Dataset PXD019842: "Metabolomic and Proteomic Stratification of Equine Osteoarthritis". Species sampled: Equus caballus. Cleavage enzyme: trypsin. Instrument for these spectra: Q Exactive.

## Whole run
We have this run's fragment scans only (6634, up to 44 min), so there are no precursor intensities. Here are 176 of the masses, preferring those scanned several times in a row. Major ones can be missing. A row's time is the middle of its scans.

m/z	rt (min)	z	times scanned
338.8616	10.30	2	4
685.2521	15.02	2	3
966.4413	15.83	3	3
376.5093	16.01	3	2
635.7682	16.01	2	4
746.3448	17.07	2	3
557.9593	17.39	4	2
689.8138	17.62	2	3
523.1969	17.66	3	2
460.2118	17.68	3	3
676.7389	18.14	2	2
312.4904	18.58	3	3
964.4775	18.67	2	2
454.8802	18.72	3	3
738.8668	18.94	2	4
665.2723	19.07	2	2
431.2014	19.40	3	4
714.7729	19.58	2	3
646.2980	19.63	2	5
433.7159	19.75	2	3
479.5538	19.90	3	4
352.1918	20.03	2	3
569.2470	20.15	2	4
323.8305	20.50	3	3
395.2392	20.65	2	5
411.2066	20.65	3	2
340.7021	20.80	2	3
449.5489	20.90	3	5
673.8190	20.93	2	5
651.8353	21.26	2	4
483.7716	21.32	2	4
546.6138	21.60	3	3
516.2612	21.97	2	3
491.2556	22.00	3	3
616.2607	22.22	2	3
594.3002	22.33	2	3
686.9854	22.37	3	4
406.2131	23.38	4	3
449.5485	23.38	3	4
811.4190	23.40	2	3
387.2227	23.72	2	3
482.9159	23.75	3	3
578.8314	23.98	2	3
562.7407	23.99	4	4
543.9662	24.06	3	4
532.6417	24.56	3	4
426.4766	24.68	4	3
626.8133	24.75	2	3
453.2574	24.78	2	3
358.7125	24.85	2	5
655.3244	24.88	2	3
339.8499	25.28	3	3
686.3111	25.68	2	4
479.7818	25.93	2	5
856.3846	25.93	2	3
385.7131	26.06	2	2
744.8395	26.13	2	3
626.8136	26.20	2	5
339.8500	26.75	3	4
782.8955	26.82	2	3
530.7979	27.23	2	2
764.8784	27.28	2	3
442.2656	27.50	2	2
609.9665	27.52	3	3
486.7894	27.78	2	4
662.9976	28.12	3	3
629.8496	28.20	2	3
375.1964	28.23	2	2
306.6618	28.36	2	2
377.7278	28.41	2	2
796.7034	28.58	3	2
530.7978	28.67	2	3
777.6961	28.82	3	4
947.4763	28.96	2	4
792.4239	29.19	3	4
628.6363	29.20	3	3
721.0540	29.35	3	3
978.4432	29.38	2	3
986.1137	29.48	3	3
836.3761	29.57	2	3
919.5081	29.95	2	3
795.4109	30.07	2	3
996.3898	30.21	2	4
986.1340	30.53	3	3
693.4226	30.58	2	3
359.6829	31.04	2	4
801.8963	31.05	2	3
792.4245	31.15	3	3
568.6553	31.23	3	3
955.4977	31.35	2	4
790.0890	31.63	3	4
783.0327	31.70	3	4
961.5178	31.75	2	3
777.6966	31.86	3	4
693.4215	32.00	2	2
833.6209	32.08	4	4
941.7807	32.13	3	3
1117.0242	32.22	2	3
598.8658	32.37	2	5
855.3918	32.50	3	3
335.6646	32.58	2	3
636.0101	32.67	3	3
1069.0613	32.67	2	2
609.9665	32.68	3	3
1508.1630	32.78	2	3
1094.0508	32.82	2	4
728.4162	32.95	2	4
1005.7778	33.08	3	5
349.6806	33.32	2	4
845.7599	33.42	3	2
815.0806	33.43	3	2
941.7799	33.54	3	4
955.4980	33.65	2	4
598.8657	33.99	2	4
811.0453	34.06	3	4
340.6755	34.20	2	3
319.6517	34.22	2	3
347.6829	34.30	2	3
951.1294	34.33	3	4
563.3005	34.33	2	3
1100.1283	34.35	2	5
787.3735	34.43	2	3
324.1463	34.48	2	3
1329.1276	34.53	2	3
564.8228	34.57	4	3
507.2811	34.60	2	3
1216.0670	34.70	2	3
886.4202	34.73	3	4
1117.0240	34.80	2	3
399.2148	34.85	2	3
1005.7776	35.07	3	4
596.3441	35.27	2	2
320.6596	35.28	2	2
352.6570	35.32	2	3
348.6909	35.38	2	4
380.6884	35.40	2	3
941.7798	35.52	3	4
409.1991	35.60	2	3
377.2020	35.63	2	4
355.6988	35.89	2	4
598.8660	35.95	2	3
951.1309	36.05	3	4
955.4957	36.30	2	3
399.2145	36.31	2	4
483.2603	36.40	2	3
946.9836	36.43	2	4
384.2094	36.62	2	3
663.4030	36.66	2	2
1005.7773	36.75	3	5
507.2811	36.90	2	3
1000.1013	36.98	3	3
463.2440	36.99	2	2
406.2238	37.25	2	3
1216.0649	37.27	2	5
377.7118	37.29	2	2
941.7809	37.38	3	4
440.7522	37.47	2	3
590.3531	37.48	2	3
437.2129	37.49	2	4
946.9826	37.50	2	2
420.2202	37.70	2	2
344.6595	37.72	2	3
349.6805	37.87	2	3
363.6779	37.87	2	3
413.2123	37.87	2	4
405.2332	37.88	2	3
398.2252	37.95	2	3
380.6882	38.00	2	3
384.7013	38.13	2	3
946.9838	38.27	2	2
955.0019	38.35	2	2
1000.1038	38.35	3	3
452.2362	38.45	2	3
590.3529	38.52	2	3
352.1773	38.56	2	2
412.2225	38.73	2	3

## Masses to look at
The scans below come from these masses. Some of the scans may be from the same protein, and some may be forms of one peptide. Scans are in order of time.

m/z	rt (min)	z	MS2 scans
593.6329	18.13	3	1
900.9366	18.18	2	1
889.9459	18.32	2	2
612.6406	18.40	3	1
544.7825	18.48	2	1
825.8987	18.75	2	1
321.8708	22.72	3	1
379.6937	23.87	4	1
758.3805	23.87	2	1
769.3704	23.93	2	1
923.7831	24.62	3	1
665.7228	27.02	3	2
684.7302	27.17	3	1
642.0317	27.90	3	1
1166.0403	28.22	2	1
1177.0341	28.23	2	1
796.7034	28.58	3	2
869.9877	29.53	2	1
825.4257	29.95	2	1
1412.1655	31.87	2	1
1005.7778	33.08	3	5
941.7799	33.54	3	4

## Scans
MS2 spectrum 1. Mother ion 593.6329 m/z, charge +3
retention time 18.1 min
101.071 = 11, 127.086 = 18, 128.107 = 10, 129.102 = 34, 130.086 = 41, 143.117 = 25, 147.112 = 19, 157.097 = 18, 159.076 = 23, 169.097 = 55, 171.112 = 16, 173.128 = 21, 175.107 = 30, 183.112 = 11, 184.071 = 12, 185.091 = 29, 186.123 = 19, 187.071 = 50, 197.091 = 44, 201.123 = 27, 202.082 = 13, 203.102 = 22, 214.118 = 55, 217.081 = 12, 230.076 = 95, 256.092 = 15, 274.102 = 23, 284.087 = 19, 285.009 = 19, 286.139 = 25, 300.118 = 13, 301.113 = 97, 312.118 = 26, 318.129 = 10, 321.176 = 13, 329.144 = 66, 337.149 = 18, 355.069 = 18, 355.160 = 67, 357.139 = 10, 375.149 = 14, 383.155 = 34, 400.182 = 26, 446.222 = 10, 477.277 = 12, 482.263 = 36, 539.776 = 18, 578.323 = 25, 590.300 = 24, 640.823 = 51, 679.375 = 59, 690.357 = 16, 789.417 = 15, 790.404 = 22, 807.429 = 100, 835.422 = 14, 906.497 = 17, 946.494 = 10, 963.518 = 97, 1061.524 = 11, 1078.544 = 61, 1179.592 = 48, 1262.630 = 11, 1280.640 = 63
Proposed peptides:
* VNDAVTTDGVQTTRSSK, probability 99%
Ion assignments: 147.11 -> y1, 321.18 -> y3, 477.28 -> y4, 578.32 -> y5, 679.38 -> y6, 807.43 -> y7, 906.50 -> y8, 963.52 -> y9, 482.26 -> y9^2+, 1078.54 -> y10, 539.78 -> y10^2+, 1179.59 -> y11, 590.30 -> y11^2+, 1280.64 -> y12, 640.82 -> y12^2+, 690.36 -> y13^2+, 214.12 -> b2, 329.14 -> b3, 400.18 -> b4, 129.10 -> y1-18, 130.09 -> y1-17, 789.42 -> y7-18, 790.40 -> y7-17, 946.49 -> y9-17, 1061.52 -> y10-17, 1262.63 -> y12-18, 197.09 -> b2-17, 312.12 -> b3-17, 383.16 -> b4-17, 186.12 -> a2, 143.12 -> int(AV-28), 157.10 -> int(GV), 159.08 -> int(DA-28), 171.11 -> int(AV), 173.13 -> int(VT-28), 175.11 -> int(TT-28), 183.11 -> int(VT-18), 185.09 -> int(TT-18), 187.07 -> int(DA), 201.12 -> int(VT), 202.08 -> int(ND-28), 203.10 -> int(TT), 217.08 -> int(TD), 230.08 -> int(ND), 256.09 -> int(TDG-18), 274.10 -> int(TDG), 286.14 -> int(DAV), 300.12 -> int(TTD-18), 301.11 -> int(NDA), 318.13 -> int(TTD), 375.15 -> int(TTDG), 101.07 -> immonium Q

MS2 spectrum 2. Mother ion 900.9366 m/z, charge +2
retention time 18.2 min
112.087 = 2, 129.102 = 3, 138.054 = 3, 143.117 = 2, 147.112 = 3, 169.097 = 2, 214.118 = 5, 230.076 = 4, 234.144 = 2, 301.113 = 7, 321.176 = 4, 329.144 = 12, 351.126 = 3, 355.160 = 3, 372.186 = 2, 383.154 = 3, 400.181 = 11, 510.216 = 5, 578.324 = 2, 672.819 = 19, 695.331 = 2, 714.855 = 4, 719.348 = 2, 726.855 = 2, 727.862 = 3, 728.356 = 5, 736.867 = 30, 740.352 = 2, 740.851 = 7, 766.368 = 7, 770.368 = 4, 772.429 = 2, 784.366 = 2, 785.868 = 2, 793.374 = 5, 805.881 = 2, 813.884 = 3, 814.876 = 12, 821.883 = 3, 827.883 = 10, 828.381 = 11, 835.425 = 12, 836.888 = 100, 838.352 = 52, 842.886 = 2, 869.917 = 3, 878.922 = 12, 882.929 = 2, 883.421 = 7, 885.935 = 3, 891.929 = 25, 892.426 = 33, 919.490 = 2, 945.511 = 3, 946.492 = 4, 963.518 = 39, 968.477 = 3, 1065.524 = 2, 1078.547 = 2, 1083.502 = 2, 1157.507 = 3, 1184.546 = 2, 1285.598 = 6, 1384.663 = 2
Proposed peptides: unidentified

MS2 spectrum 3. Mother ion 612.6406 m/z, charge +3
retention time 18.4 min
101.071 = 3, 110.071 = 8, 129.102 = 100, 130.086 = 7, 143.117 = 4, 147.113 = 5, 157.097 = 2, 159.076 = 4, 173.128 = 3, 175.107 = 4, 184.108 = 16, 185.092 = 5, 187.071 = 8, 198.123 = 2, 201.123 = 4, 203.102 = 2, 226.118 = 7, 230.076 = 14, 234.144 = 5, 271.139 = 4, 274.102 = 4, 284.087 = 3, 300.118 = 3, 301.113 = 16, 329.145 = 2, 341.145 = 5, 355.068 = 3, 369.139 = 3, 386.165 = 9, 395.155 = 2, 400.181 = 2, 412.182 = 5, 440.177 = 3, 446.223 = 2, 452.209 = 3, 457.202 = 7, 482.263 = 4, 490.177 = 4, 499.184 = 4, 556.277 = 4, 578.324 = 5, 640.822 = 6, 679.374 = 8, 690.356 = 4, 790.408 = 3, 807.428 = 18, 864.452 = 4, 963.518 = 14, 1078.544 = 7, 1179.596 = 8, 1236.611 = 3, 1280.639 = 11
Relative to scan 1, this peptide measures about 57.02 Da heavier. Recurring here: that scan's y7, y9, y9^2+, y10, y11, y12, y12^2+ and y13^2+. Moved by the same mass: that scan's b2 to 271.14, b3 to 386.17, b4 to 457.20.
Proposed peptides:
* [+57.0215]-VNDAVTTDGVQTTRSSK, probability 85%
Ion assignments: 147.11 -> y1, 234.14 -> y2, 578.32 -> y5, 679.37 -> y6, 807.43 -> y7, 963.52 -> y9, 482.26 -> y9^2+, 1078.54 -> y10, 1179.60 -> y11, 1280.64 -> y12, 640.82 -> y12^2+, 690.36 -> y13^2+, 157.10 -> b1, 271.14 -> b2, 386.17 -> b3, 457.20 -> b4, 130.09 -> y1-17, 790.41 -> y7-17, 369.14 -> b3-17, 440.18 -> b4-17, 129.10 -> a1, 159.08 -> int(DA-28), 173.13 -> int(VT-28), 175.11 -> int(TT-28), 185.09 -> int(TT-18), 187.07 -> int(DA), 201.12 -> int(VT), 203.10 -> int(TT), 230.08 -> int(ND), 274.10 -> int(TDG), 301.11 -> int(NDA), 400.18 -> int(NDAV), 101.07 -> immonium Q

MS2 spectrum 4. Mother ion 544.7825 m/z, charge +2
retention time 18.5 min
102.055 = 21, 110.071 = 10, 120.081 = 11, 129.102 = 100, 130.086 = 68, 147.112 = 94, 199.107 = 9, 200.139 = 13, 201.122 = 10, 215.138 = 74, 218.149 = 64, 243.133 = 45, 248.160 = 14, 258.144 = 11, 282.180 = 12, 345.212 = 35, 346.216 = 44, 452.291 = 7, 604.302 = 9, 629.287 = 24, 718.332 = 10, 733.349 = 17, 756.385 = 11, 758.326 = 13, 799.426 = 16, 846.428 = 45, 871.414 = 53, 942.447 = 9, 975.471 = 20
Proposed peptides:
* IEKYDSAIK plus a sodium ion in place of a proton (+21.982 Da), site not determined, probability 55%
* IEKYDSIAK plus a sodium ion in place of a proton (+21.982 Da), site not determined, probability 35%
Two adjacent residues could be the other way round.
Ion assignments for the leading candidate: 147.11 -> y1, 718.33 -> y6, 846.43 -> y7, 975.47 -> y8, 243.13 -> b2, 758.33 -> b6, 942.45 -> b8, 129.10 -> y1-18, 130.09 -> y1-17, 201.12 -> y4-17^2+, 215.14 -> a2, 258.14 -> int(EK), 102.06 -> immonium E

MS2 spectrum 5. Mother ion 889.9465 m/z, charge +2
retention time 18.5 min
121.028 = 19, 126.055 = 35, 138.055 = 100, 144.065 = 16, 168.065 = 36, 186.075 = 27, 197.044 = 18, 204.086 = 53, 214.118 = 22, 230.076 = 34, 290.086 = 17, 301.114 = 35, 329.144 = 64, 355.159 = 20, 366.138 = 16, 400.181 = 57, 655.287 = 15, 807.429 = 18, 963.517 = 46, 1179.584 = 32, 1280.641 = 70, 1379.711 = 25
The same neutral mass as scan 1, at another charge and at about the same time. The peaks in common include scan 1's b2, b3, b4, y7, y9, y11 and y12.
Proposed peptides:
* VNDAVTTDGVQTTRSSK, probability 90%
Ion assignments: 807.43 -> y7, 963.52 -> y9, 1179.58 -> y11, 1280.64 -> y12, 1379.71 -> y13, 214.12 -> b2, 329.14 -> b3, 400.18 -> b4, 230.08 -> int(ND), 301.11 -> int(NDA)

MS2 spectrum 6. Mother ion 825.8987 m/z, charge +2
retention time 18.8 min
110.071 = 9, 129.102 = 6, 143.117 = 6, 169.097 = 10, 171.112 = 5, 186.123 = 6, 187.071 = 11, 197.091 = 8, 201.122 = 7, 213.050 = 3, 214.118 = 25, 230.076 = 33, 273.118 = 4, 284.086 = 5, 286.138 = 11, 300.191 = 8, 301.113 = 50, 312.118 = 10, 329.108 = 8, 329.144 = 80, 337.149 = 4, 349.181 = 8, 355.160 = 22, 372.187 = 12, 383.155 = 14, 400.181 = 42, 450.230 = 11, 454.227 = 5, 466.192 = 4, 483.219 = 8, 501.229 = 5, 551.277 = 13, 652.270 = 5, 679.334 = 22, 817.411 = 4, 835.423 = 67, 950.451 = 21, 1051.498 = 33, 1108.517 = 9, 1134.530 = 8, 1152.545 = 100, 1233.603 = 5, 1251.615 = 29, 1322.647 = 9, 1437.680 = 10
Relative to scan 1, this peptide measures about 128.09 Da lighter. Recurring here: that scan's b2, b3 and b4. Moved by the same mass: that scan's y4 to 349.18 (y3 here), y5 to 450.23 (y4 here), y6 to 551.28 (y5 here), y7 to 679.33 (y6 here), y9 to 835.42 (y8 here).
Proposed peptides:
* VNDAVTTDGVQTTRSS, probability 99%
Ion assignments: 349.18 -> y3, 450.23 -> y4, 551.28 -> y5, 679.33 -> y6, 835.42 -> y8, 950.45 -> y9, 1051.50 -> y10, 1152.55 -> y11, 1251.62 -> y12, 1322.65 -> y13, 1437.68 -> y14, 214.12 -> b2, 329.14 -> b3, 400.18 -> b4, 817.41 -> y8-18, 1134.53 -> y11-18, 1233.60 -> y12-18, 197.09 -> b2-17, 312.12 -> b3-17, 383.16 -> b4-17, 186.12 -> a2, 372.19 -> a4, 143.12 -> int(AV-28), 171.11 -> int(AV), 187.07 -> int(DA), 201.12 -> int(VT), 230.08 -> int(ND), 286.14 -> int(DAV), 301.11 -> int(NDA)

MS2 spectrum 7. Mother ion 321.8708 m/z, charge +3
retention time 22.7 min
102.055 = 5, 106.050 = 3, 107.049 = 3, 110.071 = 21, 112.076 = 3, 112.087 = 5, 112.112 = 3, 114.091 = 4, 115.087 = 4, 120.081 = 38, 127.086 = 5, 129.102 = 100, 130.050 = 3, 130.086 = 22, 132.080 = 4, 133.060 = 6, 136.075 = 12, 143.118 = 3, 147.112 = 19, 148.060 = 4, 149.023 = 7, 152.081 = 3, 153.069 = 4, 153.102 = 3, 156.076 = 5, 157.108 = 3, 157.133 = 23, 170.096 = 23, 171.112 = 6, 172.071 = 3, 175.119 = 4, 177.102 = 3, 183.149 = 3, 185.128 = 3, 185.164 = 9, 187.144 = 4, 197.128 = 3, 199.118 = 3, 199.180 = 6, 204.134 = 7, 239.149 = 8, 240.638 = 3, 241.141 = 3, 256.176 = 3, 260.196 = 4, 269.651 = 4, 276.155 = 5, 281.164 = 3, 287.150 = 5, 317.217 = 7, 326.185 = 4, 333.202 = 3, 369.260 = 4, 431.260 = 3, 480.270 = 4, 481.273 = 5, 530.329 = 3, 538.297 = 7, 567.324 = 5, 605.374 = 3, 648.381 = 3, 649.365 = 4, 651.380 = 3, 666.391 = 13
Proposed peptides:
* ALIVRYTK, probability 85%
* ALLVRYTK, probability 15%
The sequence fits with Ile and with Leu.
Ion assignments for the leading candidate: 147.11 -> y1, 567.32 -> y4, 666.39 -> y5, 185.13 -> b2, 129.10 -> y1-18, 130.09 -> y1-17, 648.38 -> y5-18, 649.37 -> y5-17, 157.13 -> a2, 369.26 -> int(IVR), 112.09 -> immonium R-17, 136.08 -> immonium Y

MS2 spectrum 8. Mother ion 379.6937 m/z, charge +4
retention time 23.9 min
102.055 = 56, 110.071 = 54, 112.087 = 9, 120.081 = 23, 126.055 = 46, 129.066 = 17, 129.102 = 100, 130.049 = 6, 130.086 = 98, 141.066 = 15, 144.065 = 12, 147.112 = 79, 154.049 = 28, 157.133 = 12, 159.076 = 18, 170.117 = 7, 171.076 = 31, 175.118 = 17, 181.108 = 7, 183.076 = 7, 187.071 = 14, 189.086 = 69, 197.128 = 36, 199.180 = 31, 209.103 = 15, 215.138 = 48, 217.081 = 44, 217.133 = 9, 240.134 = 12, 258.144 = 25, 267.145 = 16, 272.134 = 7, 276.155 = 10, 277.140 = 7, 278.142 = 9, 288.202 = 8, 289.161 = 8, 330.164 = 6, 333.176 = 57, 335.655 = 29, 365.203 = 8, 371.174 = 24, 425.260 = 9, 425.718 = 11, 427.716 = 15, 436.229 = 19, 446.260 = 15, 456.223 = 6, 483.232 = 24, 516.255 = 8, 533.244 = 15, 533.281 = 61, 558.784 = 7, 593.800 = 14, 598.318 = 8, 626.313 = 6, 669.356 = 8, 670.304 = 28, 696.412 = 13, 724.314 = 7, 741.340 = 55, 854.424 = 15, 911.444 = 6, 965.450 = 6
Proposed peptides:
* SEIAHRFNDLGEK, probability 99%
Ion assignments: 147.11 -> y1, 276.16 -> y2, 333.18 -> y3, 446.26 -> y4, 593.80 -> y10^2+, 217.08 -> b2, 330.16 -> b3, 129.10 -> y1-18, 130.09 -> y1-17, 258.14 -> y2-18, 189.09 -> a2, 365.20 -> int(AHR), 533.24 -> int(RFND), 102.06 -> immonium E, 110.07 -> immonium H, 112.09 -> immonium R-17, 120.08 -> immonium F

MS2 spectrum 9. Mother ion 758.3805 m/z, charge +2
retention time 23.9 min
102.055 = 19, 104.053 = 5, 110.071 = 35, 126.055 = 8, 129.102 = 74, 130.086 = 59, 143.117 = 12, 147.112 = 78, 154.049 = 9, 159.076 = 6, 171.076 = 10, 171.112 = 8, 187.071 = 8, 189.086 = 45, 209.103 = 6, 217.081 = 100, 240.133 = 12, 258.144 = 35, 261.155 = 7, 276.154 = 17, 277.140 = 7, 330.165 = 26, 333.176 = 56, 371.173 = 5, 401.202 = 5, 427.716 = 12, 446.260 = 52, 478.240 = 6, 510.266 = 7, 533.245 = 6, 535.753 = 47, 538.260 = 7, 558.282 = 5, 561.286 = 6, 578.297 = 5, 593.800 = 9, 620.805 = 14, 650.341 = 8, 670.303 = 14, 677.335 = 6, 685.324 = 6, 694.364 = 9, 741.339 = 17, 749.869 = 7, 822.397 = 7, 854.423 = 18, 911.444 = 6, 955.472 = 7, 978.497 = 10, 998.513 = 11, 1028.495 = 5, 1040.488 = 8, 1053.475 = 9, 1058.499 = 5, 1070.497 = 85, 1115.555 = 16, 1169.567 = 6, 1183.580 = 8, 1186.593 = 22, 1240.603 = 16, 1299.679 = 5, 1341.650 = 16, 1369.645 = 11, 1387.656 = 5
The same neutral mass as scan 8, in a different charge state and at about the same time. The peaks in common include that scan's b2, b3, y1, y2, y3, y4 and y10^2+.
Proposed peptides:
* SEIAHRFNDLGEK, probability 99%
Ion assignments: 147.11 -> y1, 276.15 -> y2, 333.18 -> y3, 446.26 -> y4, 561.29 -> y5, 822.40 -> y7, 978.50 -> y8, 1115.56 -> y9, 558.28 -> y9^2+, 1186.59 -> y10, 593.80 -> y10^2+, 1299.68 -> y11, 650.34 -> y11^2+, 217.08 -> b2, 330.17 -> b3, 401.20 -> b4, 538.26 -> b5, 694.36 -> b6, 955.47 -> b8, 478.24 -> b8^2+, 1070.50 -> b9, 535.75 -> b9^2+, 1183.58 -> b10, 1240.60 -> b11, 620.81 -> b11^2+, 1369.65 -> b12, 685.32 -> b12^2+, 129.10 -> y1-18, 130.09 -> y1-17, 258.14 -> y2-18, 1169.57 -> y10-17, 677.34 -> b6-17, 1053.48 -> b9-17, 189.09 -> a2, 510.27 -> a5, 1341.65 -> a12, 749.87 -> prec-17^2+, 143.12 -> int(LG-28), 159.08 -> int(GE-28), 171.11 -> int(LG), 187.07 -> int(GE), 209.10 -> int(AH), 533.25 -> int(RFND), 102.06 -> immonium E, 110.07 -> immonium H

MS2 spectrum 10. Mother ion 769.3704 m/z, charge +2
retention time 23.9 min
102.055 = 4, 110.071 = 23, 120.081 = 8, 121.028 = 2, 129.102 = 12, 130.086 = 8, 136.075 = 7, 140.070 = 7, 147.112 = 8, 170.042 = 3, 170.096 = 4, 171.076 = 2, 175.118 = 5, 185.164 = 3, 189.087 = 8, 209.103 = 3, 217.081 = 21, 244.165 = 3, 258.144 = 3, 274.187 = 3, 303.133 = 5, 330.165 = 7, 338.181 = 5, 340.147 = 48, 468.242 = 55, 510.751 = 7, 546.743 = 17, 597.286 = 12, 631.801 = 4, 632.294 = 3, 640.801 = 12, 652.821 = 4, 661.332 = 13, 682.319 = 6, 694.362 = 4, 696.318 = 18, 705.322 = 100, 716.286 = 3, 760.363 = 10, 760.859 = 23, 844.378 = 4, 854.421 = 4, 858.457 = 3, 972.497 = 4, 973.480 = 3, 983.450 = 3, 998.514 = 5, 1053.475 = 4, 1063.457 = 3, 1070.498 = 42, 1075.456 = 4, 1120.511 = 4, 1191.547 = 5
Proposed peptides:
* SEIAHRFNDLGEK with a sodium ion in place of a proton (+21.982 Da); the site is not settled, probability 40%
Ion assignments: 147.11 -> y1, 468.24 -> y4, 844.38 -> y7, 661.33 -> y11^2+, 217.08 -> b2, 330.17 -> b3, 694.36 -> b6, 1070.50 -> b9, 696.32 -> b12^2+, 129.10 -> y1-18, 130.09 -> y1-17, 983.45 -> y8-17, 1120.51 -> y9-17, 1191.55 -> y10-17, 652.82 -> y11-17^2+, 1053.48 -> b9-17, 189.09 -> a2, 760.36 -> prec-18^2+, 760.86 -> prec-17^2+, 209.10 -> int(AH), 102.06 -> immonium E, 110.07 -> immonium H, 120.08 -> immonium F

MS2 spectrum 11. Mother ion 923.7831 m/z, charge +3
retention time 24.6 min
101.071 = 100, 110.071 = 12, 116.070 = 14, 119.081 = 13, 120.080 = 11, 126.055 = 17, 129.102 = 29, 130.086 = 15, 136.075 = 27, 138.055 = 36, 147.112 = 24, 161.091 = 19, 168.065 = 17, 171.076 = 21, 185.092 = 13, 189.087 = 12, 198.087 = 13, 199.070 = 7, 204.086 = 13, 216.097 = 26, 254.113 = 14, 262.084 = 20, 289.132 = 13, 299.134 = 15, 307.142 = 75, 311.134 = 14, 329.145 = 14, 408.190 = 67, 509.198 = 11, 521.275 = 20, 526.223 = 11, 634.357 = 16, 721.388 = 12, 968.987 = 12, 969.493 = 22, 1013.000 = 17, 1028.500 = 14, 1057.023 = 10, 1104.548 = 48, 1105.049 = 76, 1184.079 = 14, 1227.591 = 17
Proposed peptides:
* TSQSGTPSSPTPRENTISGYSLLTC[+57.0215]K, probability 90%
Ion assignments: 147.11 -> y1, 307.14 -> y2, 408.19 -> y3, 521.28 -> y4, 634.36 -> y5, 721.39 -> y6, 1028.50 -> y9, 968.99 -> y17^2+, 1104.55 -> y20^2+, 189.09 -> b2, 129.10 -> y1-18, 130.09 -> y1-17, 289.13 -> y2-18, 171.08 -> b2-18, 299.13 -> b3-18, 161.09 -> a2, 185.09 -> int(PS), 198.09 -> int(SQ-18), 216.10 -> int(SQ), 262.08 -> int(TC[+57.0215]), 101.07 -> immonium Q, 136.08 -> immonium Y, 969.49 -> y17^2+ 13C, 1105.05 -> y20^2+ 13C

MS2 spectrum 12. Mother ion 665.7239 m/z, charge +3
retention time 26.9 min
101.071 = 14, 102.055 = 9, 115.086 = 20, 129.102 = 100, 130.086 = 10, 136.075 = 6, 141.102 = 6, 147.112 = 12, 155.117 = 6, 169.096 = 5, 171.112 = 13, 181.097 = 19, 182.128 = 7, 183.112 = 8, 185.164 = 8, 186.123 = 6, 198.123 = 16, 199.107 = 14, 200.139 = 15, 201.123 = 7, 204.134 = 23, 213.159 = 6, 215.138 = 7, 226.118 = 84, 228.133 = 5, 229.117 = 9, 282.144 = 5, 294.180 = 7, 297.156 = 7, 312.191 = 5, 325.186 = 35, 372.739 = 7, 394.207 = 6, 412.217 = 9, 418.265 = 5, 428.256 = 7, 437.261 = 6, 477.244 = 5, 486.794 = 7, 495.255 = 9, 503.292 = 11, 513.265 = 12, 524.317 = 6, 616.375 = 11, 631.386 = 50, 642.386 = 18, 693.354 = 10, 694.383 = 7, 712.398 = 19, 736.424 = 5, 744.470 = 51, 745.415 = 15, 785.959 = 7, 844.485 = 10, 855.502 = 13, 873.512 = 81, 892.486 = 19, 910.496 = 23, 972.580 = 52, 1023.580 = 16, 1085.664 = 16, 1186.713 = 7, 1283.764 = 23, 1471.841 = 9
Proposed peptides:
* KAPQVSTPTLVEIGRTLGK, probability 99%
Ion assignments: 147.11 -> y1, 204.13 -> y2, 418.27 -> y4, 631.39 -> y6, 744.47 -> y7, 372.74 -> y7^2+, 873.51 -> y8, 437.26 -> y8^2+, 972.58 -> y9, 486.79 -> y9^2+, 1085.66 -> y10, 1186.71 -> y11, 1283.76 -> y12, 642.39 -> y12^2+, 1471.84 -> y14, 736.42 -> y14^2+, 785.96 -> y15^2+, 200.14 -> b2, 524.32 -> b5, 712.40 -> b7, 910.50 -> b9, 1023.58 -> b10, 129.10 -> y1-18, 130.09 -> y1-17, 186.12 -> y2-18, 201.12 -> y4-17^2+, 855.50 -> y8-18, 428.26 -> y8-18^2+, 182.13 -> b2-18, 183.11 -> b2-17, 694.38 -> b7-18, 892.49 -> b9-18, 503.29 -> b10-18^2+, 141.10 -> int(AP-28), 169.10 -> int(AP), 171.11 -> int(IG), 181.10 -> int(TP-18), 185.16 -> int(LV-28), 198.12 -> int(PQ-28), 199.11 -> int(TP), 213.16 -> int(LV), 215.14 -> int(TL), 226.12 -> int(PQ), 228.13 -> int(QV), 229.12 -> int(VE), 294.18 -> int(PTL-18), 297.16 -> int(APQ), 312.19 -> int(PTL), 325.19 -> int(PQV), 412.22 -> int(PQVS), 513.27 -> int(PQVST), 101.07 -> immonium Q, 102.06 -> immonium E

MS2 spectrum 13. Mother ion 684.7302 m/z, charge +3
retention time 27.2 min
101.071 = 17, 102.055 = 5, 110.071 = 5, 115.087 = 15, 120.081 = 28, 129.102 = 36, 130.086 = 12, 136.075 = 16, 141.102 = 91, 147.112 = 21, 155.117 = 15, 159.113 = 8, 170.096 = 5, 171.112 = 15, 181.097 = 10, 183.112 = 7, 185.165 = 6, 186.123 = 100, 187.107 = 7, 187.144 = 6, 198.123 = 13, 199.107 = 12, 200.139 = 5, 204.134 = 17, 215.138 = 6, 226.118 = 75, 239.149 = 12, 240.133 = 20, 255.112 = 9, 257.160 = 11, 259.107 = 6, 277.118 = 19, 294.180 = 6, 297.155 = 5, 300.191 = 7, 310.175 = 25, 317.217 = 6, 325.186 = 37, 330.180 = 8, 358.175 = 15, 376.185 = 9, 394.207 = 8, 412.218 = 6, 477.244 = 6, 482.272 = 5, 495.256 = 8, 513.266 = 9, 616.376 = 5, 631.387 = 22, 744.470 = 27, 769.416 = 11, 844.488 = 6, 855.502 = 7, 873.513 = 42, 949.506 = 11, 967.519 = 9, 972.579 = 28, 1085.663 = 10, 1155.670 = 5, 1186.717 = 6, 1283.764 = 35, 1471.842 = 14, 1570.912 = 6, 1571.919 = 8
Compared with scan 12, the neutral mass is about 57.02 Da heavier. The peaks in common include that scan's y6, y7, y8, y9, y10, y11, y12 and y14. Shifted by that mass: scan 12's b2 to 257.16, b7 to 769.42, b9 to 967.52.
Proposed peptides:
* [+57.0215]-KAPQVSTPTLVEIGRTLGK, probability 90%
Ion assignments: 147.11 -> y1, 204.13 -> y2, 317.22 -> y3, 159.11 -> y3^2+, 631.39 -> y6, 744.47 -> y7, 873.51 -> y8, 972.58 -> y9, 1085.66 -> y10, 1186.72 -> y11, 1283.76 -> y12, 1471.84 -> y14, 1570.91 -> y15, 186.12 -> b1, 257.16 -> b2, 482.27 -> b4, 769.42 -> b7, 967.52 -> b9, 129.10 -> y1-18, 130.09 -> y1-17, 187.11 -> y2-17, 300.19 -> y3-17, 855.50 -> y8-18, 239.15 -> b2-18, 240.13 -> b2-17, 120.08 -> b2-18^2+, 949.51 -> b9-18, 171.11 -> int(IG), 181.10 -> int(TP-18), 187.14 -> int(TL-28), 198.12 -> int(PQ-28), 199.11 -> int(TP), 215.14 -> int(TL), 226.12 -> int(PQ), 297.16 -> int(APQ), 325.19 -> int(PQV), 412.22 -> int(PQVS), 513.27 -> int(PQVST), 101.07 -> immonium Q, 102.06 -> immonium E, 1571.92 -> y15 13C

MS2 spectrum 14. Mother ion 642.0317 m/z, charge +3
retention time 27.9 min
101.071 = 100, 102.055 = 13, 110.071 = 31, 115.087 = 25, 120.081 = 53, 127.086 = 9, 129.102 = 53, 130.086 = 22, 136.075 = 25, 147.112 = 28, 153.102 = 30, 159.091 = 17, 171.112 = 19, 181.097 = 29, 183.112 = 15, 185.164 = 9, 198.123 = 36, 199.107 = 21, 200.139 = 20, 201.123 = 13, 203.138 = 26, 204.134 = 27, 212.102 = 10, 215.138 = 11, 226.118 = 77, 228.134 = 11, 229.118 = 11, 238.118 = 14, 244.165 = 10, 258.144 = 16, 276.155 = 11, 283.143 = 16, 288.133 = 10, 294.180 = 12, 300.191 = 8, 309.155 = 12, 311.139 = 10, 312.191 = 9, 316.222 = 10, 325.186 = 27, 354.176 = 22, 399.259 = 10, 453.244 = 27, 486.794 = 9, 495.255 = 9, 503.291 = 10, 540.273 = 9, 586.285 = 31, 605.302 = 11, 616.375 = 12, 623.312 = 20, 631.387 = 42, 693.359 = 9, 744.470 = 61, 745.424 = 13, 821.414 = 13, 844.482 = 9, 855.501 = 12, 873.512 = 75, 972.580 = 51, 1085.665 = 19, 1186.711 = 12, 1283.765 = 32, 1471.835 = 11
Relative to scan 12, the neutral mass is about 71.08 Da lighter. Shared peaks include scan 12's y7, y8, y9, y9^2+, y10, y11, y12 and y14. Shifted by that mass: scan 12's b5 to 453.24 (b4 here).
Proposed peptides:
* [+57.0215]-APQVSTPTLVEIGRTLGK, probability 70%
Ion assignments: 147.11 -> y1, 204.13 -> y2, 631.39 -> y6, 744.47 -> y7, 873.51 -> y8, 972.58 -> y9, 486.79 -> y9^2+, 1085.67 -> y10, 1186.71 -> y11, 1283.77 -> y12, 1471.84 -> y14, 226.12 -> b2, 354.18 -> b3, 453.24 -> b4, 540.27 -> b5, 129.10 -> y1-18, 130.09 -> y1-17, 300.19 -> y3-17, 201.12 -> y4-17^2+, 855.50 -> y8-18, 623.31 -> b6-18, 821.41 -> b8-18, 101.07 -> a1, 198.12 -> a2, 171.11 -> int(IG), 181.10 -> int(TP-18), 199.11 -> int(TP), 200.14 -> int(QV-28), 215.14 -> int(TL), 228.13 -> int(QV), 229.12 -> int(VE), 294.18 -> int(PTL-18), 312.19 -> int(PTL), 325.19 -> int(PQV), 102.06 -> immonium E

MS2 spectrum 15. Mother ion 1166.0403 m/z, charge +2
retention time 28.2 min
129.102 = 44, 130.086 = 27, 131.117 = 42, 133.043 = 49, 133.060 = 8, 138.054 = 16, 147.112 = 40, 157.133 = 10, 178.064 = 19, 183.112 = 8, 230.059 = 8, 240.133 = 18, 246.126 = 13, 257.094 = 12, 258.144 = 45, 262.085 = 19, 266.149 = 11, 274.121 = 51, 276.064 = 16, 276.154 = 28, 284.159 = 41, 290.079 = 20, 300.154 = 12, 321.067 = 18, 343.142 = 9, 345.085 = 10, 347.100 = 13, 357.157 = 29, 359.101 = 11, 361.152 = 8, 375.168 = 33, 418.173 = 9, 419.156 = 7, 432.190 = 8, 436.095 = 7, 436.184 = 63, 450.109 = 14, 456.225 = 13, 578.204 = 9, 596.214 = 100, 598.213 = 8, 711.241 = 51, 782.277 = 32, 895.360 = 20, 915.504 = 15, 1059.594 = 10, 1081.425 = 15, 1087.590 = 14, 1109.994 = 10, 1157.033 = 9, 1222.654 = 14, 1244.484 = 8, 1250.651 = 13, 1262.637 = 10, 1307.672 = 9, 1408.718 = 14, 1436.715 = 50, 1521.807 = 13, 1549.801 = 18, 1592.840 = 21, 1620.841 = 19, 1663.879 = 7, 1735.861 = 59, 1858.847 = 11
Proposed peptides:
* LC[+57.0215]TVATLRATYGELADC[+57.0215]C[+57.0215]EK, probability 99%
Ion assignments: 147.11 -> y1, 276.15 -> y2, 436.18 -> y3, 596.21 -> y4, 711.24 -> y5, 782.28 -> y6, 895.36 -> y7, 1081.43 -> y9, 1244.48 -> y10, 274.12 -> b2, 375.17 -> b3, 915.50 -> b8, 1087.59 -> b10, 1250.65 -> b11, 1307.67 -> b12, 1436.72 -> b13, 1549.80 -> b14, 1620.84 -> b15, 1735.86 -> b16, 129.10 -> y1-18, 130.09 -> y1-17, 258.14 -> y2-18, 418.17 -> y3-18, 419.16 -> y3-17, 578.20 -> y4-18, 357.16 -> b3-18, 456.23 -> b4-18, 246.13 -> a2, 1059.59 -> a10, 1222.65 -> a11, 1408.72 -> a13, 1521.81 -> a14, 1592.84 -> a15, 1157.03 -> prec-18^2+, 262.09 -> int(C[+57.0215]T), 276.06 -> int(DC[+57.0215]), 290.08 -> int(C[+57.0215]E), 300.15 -> int(GEL), 321.07 -> int(C[+57.0215]C[+57.0215]), 343.14 -> int(C[+57.0215]TV-18), 347.10 -> int(ADC[+57.0215]), 361.15 -> int(C[+57.0215]TV), 432.19 -> int(C[+57.0215]TVA), 436.10 -> int(DC[+57.0215]C[+57.0215]), 450.11 -> int(C[+57.0215]C[+57.0215]E), 133.04 -> immonium C(cam)

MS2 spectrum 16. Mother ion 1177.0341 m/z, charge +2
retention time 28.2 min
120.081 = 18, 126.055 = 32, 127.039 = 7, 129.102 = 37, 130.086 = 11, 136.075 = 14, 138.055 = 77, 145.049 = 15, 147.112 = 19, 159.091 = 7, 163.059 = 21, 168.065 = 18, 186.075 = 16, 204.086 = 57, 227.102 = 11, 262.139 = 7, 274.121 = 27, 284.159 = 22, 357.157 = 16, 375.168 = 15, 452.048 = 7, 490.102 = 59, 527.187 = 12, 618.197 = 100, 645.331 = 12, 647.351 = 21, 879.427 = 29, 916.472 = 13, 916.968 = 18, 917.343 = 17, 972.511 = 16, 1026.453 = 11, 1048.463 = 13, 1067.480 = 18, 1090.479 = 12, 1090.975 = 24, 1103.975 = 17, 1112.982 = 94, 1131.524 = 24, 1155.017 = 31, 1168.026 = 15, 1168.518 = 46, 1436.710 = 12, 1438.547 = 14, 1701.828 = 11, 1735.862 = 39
Proposed peptides:
* LC[+57.0215]TVATLRATYGELADC[+57.0215]C[+57.0215]EK with a sodium ion in place of a proton (+21.982 Da) (unlocalised), probability 40%
Ion assignments: 147.11 -> y1, 618.20 -> y4, 917.34 -> y7, 1438.55 -> y12, 274.12 -> b2, 375.17 -> b3, 1436.71 -> b13, 1735.86 -> b16, 1103.98 -> b19^2+, 129.10 -> y1-18, 130.09 -> y1-17, 357.16 -> b3-18, 645.33 -> b12-18^2+, 1168.03 -> prec-18^2+, 1168.52 -> prec-17^2+, 136.08 -> immonium Y

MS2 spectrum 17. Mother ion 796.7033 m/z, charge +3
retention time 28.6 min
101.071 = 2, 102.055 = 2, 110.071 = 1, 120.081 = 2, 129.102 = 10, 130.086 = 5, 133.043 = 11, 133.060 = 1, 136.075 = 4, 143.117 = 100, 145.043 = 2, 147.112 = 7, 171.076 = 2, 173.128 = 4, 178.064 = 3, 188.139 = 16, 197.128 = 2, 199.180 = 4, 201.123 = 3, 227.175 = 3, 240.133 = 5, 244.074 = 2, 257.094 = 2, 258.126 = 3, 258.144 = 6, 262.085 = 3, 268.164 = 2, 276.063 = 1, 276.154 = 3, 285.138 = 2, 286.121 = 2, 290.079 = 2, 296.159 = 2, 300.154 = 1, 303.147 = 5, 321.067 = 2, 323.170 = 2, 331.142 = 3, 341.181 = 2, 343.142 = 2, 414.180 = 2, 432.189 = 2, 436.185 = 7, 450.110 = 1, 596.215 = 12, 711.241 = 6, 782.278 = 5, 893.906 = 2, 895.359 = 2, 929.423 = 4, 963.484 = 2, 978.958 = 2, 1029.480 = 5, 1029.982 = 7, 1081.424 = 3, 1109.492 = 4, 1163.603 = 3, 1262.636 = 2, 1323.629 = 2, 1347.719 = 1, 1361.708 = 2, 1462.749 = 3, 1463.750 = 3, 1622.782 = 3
Compared with scan 15, this peptide measures about 57.02 Da heavier. Shared peaks include that scan's y1, y2, y3, y4, y5, y6, y7 and y9. Shifted by that mass: scan 15's b2 to 331.14, b3 to 432.19.
Proposed peptides:
* [+57.0215]-LC[+57.0215]TVATLRATYGELADC[+57.0215]C[+57.0215]EK, probability 85%
Ion assignments: 147.11 -> y1, 276.15 -> y2, 436.19 -> y3, 596.22 -> y4, 711.24 -> y5, 782.28 -> y6, 895.36 -> y7, 1081.42 -> y9, 893.91 -> y15^2+, 929.42 -> y16^2+, 978.96 -> y17^2+, 1029.48 -> y18^2+, 1109.49 -> y19^2+, 331.14 -> b2, 432.19 -> b3, 129.10 -> y1-18, 130.09 -> y1-17, 258.14 -> y2-18, 414.18 -> b3-18, 143.12 -> a1, 303.15 -> a2, 173.13 -> int(TV-28), 201.12 -> int(TV), 244.07 -> int(C[+57.0215]T-18), 262.09 -> int(C[+57.0215]T), 276.06 -> int(DC[+57.0215]), 290.08 -> int(C[+57.0215]E), 300.15 -> int(GEL), 321.07 -> int(C[+57.0215]C[+57.0215]), 450.11 -> int(C[+57.0215]C[+57.0215]E), 102.06 -> immonium E, 133.04 -> immonium C(cam), 136.08 -> immonium Y, 1029.98 -> y18^2+ 13C

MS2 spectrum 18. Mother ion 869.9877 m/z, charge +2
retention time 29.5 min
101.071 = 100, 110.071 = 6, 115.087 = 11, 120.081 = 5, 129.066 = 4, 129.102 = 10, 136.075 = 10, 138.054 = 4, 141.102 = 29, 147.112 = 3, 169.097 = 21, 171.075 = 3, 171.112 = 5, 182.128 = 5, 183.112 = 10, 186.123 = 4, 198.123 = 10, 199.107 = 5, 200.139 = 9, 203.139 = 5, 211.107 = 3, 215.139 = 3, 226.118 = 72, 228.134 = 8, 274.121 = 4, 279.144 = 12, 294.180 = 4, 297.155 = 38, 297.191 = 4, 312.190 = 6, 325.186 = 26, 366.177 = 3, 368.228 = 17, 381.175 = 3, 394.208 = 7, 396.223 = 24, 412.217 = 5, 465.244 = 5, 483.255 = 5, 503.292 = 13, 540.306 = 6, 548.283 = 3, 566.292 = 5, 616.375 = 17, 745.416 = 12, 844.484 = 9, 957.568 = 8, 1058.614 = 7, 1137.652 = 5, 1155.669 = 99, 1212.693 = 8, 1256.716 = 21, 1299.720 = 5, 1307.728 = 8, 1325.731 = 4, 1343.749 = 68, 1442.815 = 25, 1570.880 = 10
Proposed peptides:
* APQVSTPTLVEIGRTLG, probability 99%
Ion assignments: 503.29 -> y5, 616.38 -> y6, 745.42 -> y7, 844.48 -> y8, 957.57 -> y9, 1058.61 -> y10, 1155.67 -> y11, 1256.72 -> y12, 1343.75 -> y13, 1442.82 -> y14, 1570.88 -> y15, 169.10 -> b2, 297.16 -> b3, 396.22 -> b4, 483.26 -> b5, 171.11 -> y2-18, 1137.65 -> y11-18, 1325.73 -> y13-18, 279.14 -> b3-18, 465.24 -> b5-18, 566.29 -> b6-18, 141.10 -> a2, 368.23 -> a4, 198.12 -> int(PQ-28), 199.11 -> int(TP), 200.14 -> int(QV-28), 215.14 -> int(TL), 226.12 -> int(PQ), 228.13 -> int(QV), 294.18 -> int(PTL-18), 312.19 -> int(PTL), 325.19 -> int(PQV), 412.22 -> int(PQVS), 101.07 -> immonium Q

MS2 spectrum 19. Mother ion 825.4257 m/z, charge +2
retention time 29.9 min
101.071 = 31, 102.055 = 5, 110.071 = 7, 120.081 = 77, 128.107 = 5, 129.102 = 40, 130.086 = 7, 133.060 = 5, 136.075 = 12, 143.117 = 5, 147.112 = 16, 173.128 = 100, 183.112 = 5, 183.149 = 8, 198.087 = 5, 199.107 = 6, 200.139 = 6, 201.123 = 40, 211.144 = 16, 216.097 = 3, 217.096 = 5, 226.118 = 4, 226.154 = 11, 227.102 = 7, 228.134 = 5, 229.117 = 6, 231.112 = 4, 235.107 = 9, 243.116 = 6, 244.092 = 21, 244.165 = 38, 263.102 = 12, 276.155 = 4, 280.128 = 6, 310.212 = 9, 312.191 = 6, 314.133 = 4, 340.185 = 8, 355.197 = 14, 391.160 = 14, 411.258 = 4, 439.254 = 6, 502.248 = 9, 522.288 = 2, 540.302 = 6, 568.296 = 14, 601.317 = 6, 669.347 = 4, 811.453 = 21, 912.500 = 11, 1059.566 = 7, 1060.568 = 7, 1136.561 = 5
Proposed peptides:
* TVFDQFTPLVEEPK, probability 99%
Ion assignments: 147.11 -> y1, 244.17 -> y2, 502.25 -> y4, 601.32 -> y5, 811.45 -> y7, 912.50 -> y8, 1059.57 -> y9, 201.12 -> b2, 129.10 -> y1-18, 130.09 -> y1-17, 226.15 -> y2-18, 355.20 -> y3-18, 183.11 -> b2-18, 173.13 -> a2, 183.15 -> int(PL-28), 199.11 -> int(TP), 211.14 -> int(PL), 216.10 -> int(DQ-28), 227.10 -> int(EP), 229.12 -> int(VE), 235.11 -> int(FD-28), 244.09 -> int(DQ), 263.10 -> int(FD), 310.21 -> int(PLV), 312.19 -> int(TPL), 391.16 -> int(FDQ), 411.26 -> int(TPLV), 439.25 -> int(PLVE), 568.30 -> int(PLVEE), 101.07 -> immonium Q, 102.06 -> immonium E, 120.08 -> immonium F, 1060.57 -> y9 13C

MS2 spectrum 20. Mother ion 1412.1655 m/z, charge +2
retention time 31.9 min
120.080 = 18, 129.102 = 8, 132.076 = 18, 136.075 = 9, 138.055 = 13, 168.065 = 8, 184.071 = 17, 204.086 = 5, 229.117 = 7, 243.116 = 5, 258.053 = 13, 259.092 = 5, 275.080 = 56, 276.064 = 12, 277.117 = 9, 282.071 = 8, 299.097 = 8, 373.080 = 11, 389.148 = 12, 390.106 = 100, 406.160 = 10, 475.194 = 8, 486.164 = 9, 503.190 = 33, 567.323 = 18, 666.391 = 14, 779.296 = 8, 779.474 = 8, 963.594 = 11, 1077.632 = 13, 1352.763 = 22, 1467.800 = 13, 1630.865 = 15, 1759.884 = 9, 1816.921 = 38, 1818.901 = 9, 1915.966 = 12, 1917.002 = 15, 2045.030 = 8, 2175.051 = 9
Proposed peptides:
* NC[+57.0215]DLFEEVGEYDFQNALIVRYTK, probability 99%
Ion assignments: 567.32 -> y4, 666.39 -> y5, 779.47 -> y6, 963.59 -> y8, 1077.63 -> y9, 1352.76 -> y11, 1467.80 -> y12, 1630.87 -> y13, 1759.88 -> y14, 1816.92 -> y15, 2045.03 -> y17, 275.08 -> b2, 390.11 -> b3, 503.19 -> b4, 779.30 -> b6, 129.10 -> y1-18, 258.05 -> b2-17, 373.08 -> b3-17, 486.16 -> b4-17, 475.19 -> a4, 229.12 -> int(DL), 259.09 -> int(EE), 276.06 -> int(C[+57.0215]D), 277.12 -> int(FE), 389.15 -> int(C[+57.0215]DL), 406.16 -> int(FEE), 120.08 -> immonium F, 136.08 -> immonium Y

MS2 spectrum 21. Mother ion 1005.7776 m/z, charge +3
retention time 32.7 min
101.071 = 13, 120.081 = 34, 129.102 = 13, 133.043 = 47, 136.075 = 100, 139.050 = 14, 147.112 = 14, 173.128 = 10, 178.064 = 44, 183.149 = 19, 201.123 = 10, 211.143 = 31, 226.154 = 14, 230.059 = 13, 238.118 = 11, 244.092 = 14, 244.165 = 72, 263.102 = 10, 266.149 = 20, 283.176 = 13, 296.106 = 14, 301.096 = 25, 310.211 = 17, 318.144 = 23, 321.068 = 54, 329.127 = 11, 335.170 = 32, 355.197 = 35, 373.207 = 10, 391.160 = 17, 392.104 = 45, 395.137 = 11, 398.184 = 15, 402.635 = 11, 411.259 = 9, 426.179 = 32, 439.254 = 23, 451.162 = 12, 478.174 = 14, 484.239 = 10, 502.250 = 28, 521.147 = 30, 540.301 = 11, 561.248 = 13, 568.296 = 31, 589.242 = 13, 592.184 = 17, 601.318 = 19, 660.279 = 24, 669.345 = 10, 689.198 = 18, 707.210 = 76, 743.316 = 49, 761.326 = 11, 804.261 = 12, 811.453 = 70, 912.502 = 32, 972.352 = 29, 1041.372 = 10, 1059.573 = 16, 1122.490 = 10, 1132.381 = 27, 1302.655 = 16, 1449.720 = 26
Relative to scan 19, this peptide measures about 1365.47 Da heavier. The peaks in common include scan 19's y1, y2, y4, y5, y7, y8 and y9.
Proposed peptides:
* C[+57.0215]C[+57.0215]AEADPPAC[+57.0215]YATVFDQFTPLVEEPK, probability 99%
Ion assignments: 147.11 -> y1, 244.17 -> y2, 373.21 -> y3, 502.25 -> y4, 601.32 -> y5, 811.45 -> y7, 912.50 -> y8, 1059.57 -> y9, 1302.66 -> y11, 1449.72 -> y12, 321.07 -> b2, 392.10 -> b3, 521.15 -> b4, 592.18 -> b5, 707.21 -> b6, 804.26 -> b7, 972.35 -> b9, 1132.38 -> b10, 129.10 -> y1-18, 226.15 -> y2-18, 355.20 -> y3-18, 484.24 -> y4-18, 689.20 -> b6-18, 133.04 -> a1, 173.13 -> int(TV-28), 183.15 -> int(PL-28), 201.12 -> int(TV), 211.14 -> int(PL), 244.09 -> int(DQ), 263.10 -> int(FD), 266.15 -> int(PPA), 310.21 -> int(PLV), 329.13 -> int(PAC[+57.0215]), 391.16 -> int(FDQ), 395.14 -> int(AC[+57.0215]Y), 411.26 -> int(TPLV), 426.18 -> int(PPAC[+57.0215]), 439.25 -> int(PLVE), 568.30 -> int(PLVEE), 589.24 -> int(PPAC[+57.0215]Y), 660.28 -> int(PPAC[+57.0215]YA), 101.07 -> immonium Q, 120.08 -> immonium F, 136.08 -> immonium Y

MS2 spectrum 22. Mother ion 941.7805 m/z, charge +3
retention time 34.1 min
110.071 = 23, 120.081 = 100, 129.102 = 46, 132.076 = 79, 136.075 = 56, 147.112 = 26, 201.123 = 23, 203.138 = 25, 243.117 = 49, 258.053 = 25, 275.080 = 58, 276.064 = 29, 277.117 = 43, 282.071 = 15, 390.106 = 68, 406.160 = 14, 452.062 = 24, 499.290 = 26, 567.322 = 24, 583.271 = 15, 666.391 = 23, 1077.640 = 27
The same neutral mass as scan 20, in a different charge state, but 2 min later. Recurring here: that scan's b2, b3, y4, y5 and y9.
Proposed peptides:
* NC[+57.0215]DLFEEVGEYDFQNALIVRYTK, probability 90%
Ion assignments: 147.11 -> y1, 567.32 -> y4, 666.39 -> y5, 1077.64 -> y9, 275.08 -> b2, 390.11 -> b3, 129.10 -> y1-18, 258.05 -> b2-17, 276.06 -> int(C[+57.0215]D), 277.12 -> int(FE), 406.16 -> int(FEE), 120.08 -> immonium F, 136.08 -> immonium Y

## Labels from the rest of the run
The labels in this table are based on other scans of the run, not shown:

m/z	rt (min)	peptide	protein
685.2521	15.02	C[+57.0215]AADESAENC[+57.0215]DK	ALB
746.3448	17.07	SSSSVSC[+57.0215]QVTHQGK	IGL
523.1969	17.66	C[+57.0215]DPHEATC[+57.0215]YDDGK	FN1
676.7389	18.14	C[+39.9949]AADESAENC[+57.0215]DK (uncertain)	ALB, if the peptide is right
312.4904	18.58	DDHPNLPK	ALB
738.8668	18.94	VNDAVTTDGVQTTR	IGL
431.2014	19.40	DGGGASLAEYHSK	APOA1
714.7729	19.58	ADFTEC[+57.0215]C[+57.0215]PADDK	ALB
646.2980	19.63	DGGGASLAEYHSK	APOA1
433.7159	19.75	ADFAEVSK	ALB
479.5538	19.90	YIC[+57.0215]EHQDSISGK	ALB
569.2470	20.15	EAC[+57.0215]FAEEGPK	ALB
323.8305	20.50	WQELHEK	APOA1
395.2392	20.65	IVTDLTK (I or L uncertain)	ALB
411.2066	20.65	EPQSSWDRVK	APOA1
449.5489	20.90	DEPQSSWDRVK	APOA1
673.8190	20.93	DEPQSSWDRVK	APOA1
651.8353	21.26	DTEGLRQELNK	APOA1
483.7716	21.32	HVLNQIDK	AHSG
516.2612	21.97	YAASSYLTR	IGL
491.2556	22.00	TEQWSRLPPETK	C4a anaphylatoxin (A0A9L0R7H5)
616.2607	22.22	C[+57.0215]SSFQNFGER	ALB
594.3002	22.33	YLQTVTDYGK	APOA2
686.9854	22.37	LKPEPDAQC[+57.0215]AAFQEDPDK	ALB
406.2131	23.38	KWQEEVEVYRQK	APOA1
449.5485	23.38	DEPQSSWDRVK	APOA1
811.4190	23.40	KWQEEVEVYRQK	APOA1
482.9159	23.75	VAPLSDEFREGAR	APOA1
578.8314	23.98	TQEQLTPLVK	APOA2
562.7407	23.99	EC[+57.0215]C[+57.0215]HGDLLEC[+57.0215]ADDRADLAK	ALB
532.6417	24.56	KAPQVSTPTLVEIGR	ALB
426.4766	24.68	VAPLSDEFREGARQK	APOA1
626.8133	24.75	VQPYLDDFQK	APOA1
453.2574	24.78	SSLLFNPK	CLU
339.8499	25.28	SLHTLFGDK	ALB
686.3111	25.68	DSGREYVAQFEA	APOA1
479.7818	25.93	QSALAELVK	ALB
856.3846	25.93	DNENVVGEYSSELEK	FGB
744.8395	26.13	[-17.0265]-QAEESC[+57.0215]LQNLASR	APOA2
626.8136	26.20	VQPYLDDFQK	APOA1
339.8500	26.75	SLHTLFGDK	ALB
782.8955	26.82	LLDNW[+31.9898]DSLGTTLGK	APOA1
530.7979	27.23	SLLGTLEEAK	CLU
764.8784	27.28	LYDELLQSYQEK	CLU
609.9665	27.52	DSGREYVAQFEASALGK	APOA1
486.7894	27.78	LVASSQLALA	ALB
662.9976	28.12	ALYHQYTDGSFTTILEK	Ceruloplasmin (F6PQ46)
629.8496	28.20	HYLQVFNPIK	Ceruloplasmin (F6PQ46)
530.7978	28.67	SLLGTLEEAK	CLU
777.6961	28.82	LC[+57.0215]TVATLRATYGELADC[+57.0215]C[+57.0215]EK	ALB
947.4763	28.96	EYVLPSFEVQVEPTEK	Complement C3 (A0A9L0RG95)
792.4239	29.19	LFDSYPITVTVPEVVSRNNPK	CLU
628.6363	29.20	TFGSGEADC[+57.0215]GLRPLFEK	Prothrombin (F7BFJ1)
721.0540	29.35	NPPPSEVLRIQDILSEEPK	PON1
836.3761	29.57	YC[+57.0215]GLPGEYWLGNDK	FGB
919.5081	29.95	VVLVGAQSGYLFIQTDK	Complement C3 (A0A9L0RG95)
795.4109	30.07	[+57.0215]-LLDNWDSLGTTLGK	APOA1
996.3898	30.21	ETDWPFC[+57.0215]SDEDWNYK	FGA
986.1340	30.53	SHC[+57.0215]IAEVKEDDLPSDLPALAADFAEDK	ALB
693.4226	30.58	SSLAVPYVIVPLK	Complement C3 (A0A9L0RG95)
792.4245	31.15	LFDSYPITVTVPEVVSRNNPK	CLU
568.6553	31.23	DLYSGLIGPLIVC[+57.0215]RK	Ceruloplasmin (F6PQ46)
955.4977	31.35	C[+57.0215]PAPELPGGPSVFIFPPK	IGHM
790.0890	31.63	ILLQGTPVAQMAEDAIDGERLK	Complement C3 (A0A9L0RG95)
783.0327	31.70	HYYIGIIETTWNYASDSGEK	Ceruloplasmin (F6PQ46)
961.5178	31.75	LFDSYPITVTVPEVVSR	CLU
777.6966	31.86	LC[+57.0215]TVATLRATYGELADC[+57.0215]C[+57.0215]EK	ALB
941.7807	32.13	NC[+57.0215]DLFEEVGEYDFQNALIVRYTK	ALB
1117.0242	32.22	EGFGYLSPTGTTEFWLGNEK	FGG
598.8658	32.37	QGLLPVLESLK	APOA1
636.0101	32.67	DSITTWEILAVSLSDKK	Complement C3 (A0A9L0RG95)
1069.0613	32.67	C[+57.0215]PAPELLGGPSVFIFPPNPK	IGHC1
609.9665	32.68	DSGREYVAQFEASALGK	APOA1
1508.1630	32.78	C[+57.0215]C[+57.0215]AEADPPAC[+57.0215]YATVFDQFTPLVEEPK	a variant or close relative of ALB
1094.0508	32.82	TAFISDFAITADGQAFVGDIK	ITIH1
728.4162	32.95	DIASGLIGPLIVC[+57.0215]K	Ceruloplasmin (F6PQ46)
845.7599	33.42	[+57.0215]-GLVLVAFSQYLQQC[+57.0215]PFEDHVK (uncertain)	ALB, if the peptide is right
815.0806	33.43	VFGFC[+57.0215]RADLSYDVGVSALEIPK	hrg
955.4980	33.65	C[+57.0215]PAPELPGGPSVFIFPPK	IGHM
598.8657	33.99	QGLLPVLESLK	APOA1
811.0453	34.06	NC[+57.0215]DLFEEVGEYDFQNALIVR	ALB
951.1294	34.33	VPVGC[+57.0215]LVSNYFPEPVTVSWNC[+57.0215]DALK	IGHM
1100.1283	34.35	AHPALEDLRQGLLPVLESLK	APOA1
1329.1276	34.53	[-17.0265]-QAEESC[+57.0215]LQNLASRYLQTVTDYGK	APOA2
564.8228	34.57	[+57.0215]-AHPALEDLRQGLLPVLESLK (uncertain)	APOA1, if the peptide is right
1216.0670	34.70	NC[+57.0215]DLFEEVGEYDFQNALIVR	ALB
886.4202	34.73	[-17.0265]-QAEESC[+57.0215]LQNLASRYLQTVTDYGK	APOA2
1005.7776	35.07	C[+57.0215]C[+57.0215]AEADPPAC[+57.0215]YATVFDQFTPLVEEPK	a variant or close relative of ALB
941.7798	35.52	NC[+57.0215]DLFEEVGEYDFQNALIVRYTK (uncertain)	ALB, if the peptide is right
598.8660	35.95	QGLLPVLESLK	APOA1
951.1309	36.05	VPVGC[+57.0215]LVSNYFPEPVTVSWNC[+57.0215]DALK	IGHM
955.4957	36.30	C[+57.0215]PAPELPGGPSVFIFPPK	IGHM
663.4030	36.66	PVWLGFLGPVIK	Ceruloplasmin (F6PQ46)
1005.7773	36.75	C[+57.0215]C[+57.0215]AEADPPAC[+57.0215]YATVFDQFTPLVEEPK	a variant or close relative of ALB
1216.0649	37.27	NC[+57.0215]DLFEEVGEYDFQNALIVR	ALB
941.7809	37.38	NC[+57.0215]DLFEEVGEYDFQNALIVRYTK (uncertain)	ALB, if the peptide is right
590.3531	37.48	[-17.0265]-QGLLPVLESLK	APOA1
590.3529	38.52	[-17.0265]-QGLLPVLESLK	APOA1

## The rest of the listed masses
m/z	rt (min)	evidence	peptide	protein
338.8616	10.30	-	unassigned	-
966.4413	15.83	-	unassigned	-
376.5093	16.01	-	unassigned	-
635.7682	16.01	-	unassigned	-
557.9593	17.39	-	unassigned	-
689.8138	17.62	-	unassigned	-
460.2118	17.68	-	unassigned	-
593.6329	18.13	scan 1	VNDAVTTDGVQTTRSSK	IGL
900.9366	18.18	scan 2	unassigned	-
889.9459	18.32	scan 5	VNDAVTTDGVQTTRSSK	IGL
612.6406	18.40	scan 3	[+57.0215]-VNDAVTTDGVQTTRSSK	IGL
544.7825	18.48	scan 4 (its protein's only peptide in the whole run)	IEKYDSAIK plus a sodium ion in place of a proton (+21.982 Da), site not determined (uncertain)	NCF2, if the peptide is right (rests on one peptide)
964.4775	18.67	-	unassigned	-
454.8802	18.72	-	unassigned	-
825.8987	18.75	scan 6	VNDAVTTDGVQTTRSS	IGL
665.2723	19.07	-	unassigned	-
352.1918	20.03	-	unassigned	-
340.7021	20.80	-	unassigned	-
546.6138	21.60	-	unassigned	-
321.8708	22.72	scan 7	ALIVRYTK	ALB
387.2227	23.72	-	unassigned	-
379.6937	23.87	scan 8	SEIAHRFNDLGEK	ALB
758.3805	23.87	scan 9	SEIAHRFNDLGEK	ALB
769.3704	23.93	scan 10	SEIAHRFNDLGEK and a sodium ion in place of a proton (+21.982 Da), position not fixed by the fragments (only a guess)	ALB, if the peptide is right
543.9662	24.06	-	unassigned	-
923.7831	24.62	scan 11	TSQSGTPSSPTPRENTISGYSLLTC[+57.0215]K	KLKB1
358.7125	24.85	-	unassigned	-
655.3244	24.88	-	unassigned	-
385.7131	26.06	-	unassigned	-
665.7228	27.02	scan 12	KAPQVSTPTLVEIGRTLGK	ALB
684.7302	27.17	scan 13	[+57.0215]-KAPQVSTPTLVEIGRTLGK	ALB
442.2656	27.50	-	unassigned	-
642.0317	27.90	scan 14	[+57.0215]-APQVSTPTLVEIGRTLGK (uncertain)	ALB, if the peptide is right
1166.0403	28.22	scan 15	LC[+57.0215]TVATLRATYGELADC[+57.0215]C[+57.0215]EK	ALB
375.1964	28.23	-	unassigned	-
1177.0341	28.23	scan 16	LC[+57.0215]TVATLRATYGELADC[+57.0215]C[+57.0215]EK with a sodium ion in place of a proton (+21.982 Da); the site is not settled (only a guess)	ALB, if the peptide is right
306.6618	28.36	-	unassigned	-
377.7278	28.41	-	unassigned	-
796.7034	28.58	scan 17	[+57.0215]-LC[+57.0215]TVATLRATYGELADC[+57.0215]C[+57.0215]EK	ALB
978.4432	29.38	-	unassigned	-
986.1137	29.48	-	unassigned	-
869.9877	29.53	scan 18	APQVSTPTLVEIGRTLG	ALB
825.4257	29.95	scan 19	TVFDQFTPLVEEPK	ALB
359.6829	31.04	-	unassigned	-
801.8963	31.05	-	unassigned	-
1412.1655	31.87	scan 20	NC[+57.0215]DLFEEVGEYDFQNALIVRYTK	ALB
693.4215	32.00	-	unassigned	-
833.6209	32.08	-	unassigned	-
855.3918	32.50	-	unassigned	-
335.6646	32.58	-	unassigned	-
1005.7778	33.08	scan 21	C[+57.0215]C[+57.0215]AEADPPAC[+57.0215]YATVFDQFTPLVEEPK	a variant or close relative of ALB
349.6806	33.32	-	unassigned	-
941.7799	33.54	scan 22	NC[+57.0215]DLFEEVGEYDFQNALIVRYTK	ALB
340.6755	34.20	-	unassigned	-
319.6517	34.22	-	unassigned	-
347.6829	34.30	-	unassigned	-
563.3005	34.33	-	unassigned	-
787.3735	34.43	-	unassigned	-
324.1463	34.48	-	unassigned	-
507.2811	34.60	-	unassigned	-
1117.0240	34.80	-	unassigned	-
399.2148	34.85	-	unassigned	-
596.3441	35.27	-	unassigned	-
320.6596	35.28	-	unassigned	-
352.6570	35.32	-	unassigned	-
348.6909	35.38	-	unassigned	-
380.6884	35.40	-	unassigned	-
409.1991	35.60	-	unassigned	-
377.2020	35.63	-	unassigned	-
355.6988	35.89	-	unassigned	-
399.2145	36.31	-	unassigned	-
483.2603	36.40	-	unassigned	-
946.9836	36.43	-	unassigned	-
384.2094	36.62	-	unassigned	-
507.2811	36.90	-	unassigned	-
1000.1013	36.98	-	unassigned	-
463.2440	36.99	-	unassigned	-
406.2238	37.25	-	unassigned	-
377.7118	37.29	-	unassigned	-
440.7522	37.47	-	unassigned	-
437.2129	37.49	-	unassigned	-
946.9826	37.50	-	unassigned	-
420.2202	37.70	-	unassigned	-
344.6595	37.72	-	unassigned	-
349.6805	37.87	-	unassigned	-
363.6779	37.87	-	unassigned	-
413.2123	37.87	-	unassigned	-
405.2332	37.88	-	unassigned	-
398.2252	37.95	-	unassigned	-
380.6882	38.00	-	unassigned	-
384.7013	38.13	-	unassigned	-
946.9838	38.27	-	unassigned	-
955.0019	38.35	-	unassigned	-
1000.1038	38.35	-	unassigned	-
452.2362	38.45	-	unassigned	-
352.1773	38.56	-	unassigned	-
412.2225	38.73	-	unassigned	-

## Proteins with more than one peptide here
- Scans 1, 3, 5 and 6: 2 peptides of Immmunoglobulin lambda light chain variable region (IGL, A0A0A1E532). These scans cover residues 174-190 of its 225 residues.
- Scans 7, 8, 9, 12, 13, 15, 17, 18, 19, 20, 21 and 22: 8 peptides of Albumin (ALB, P35747) or of its close relatives. Scans 10, 14 and 16 may belong here too.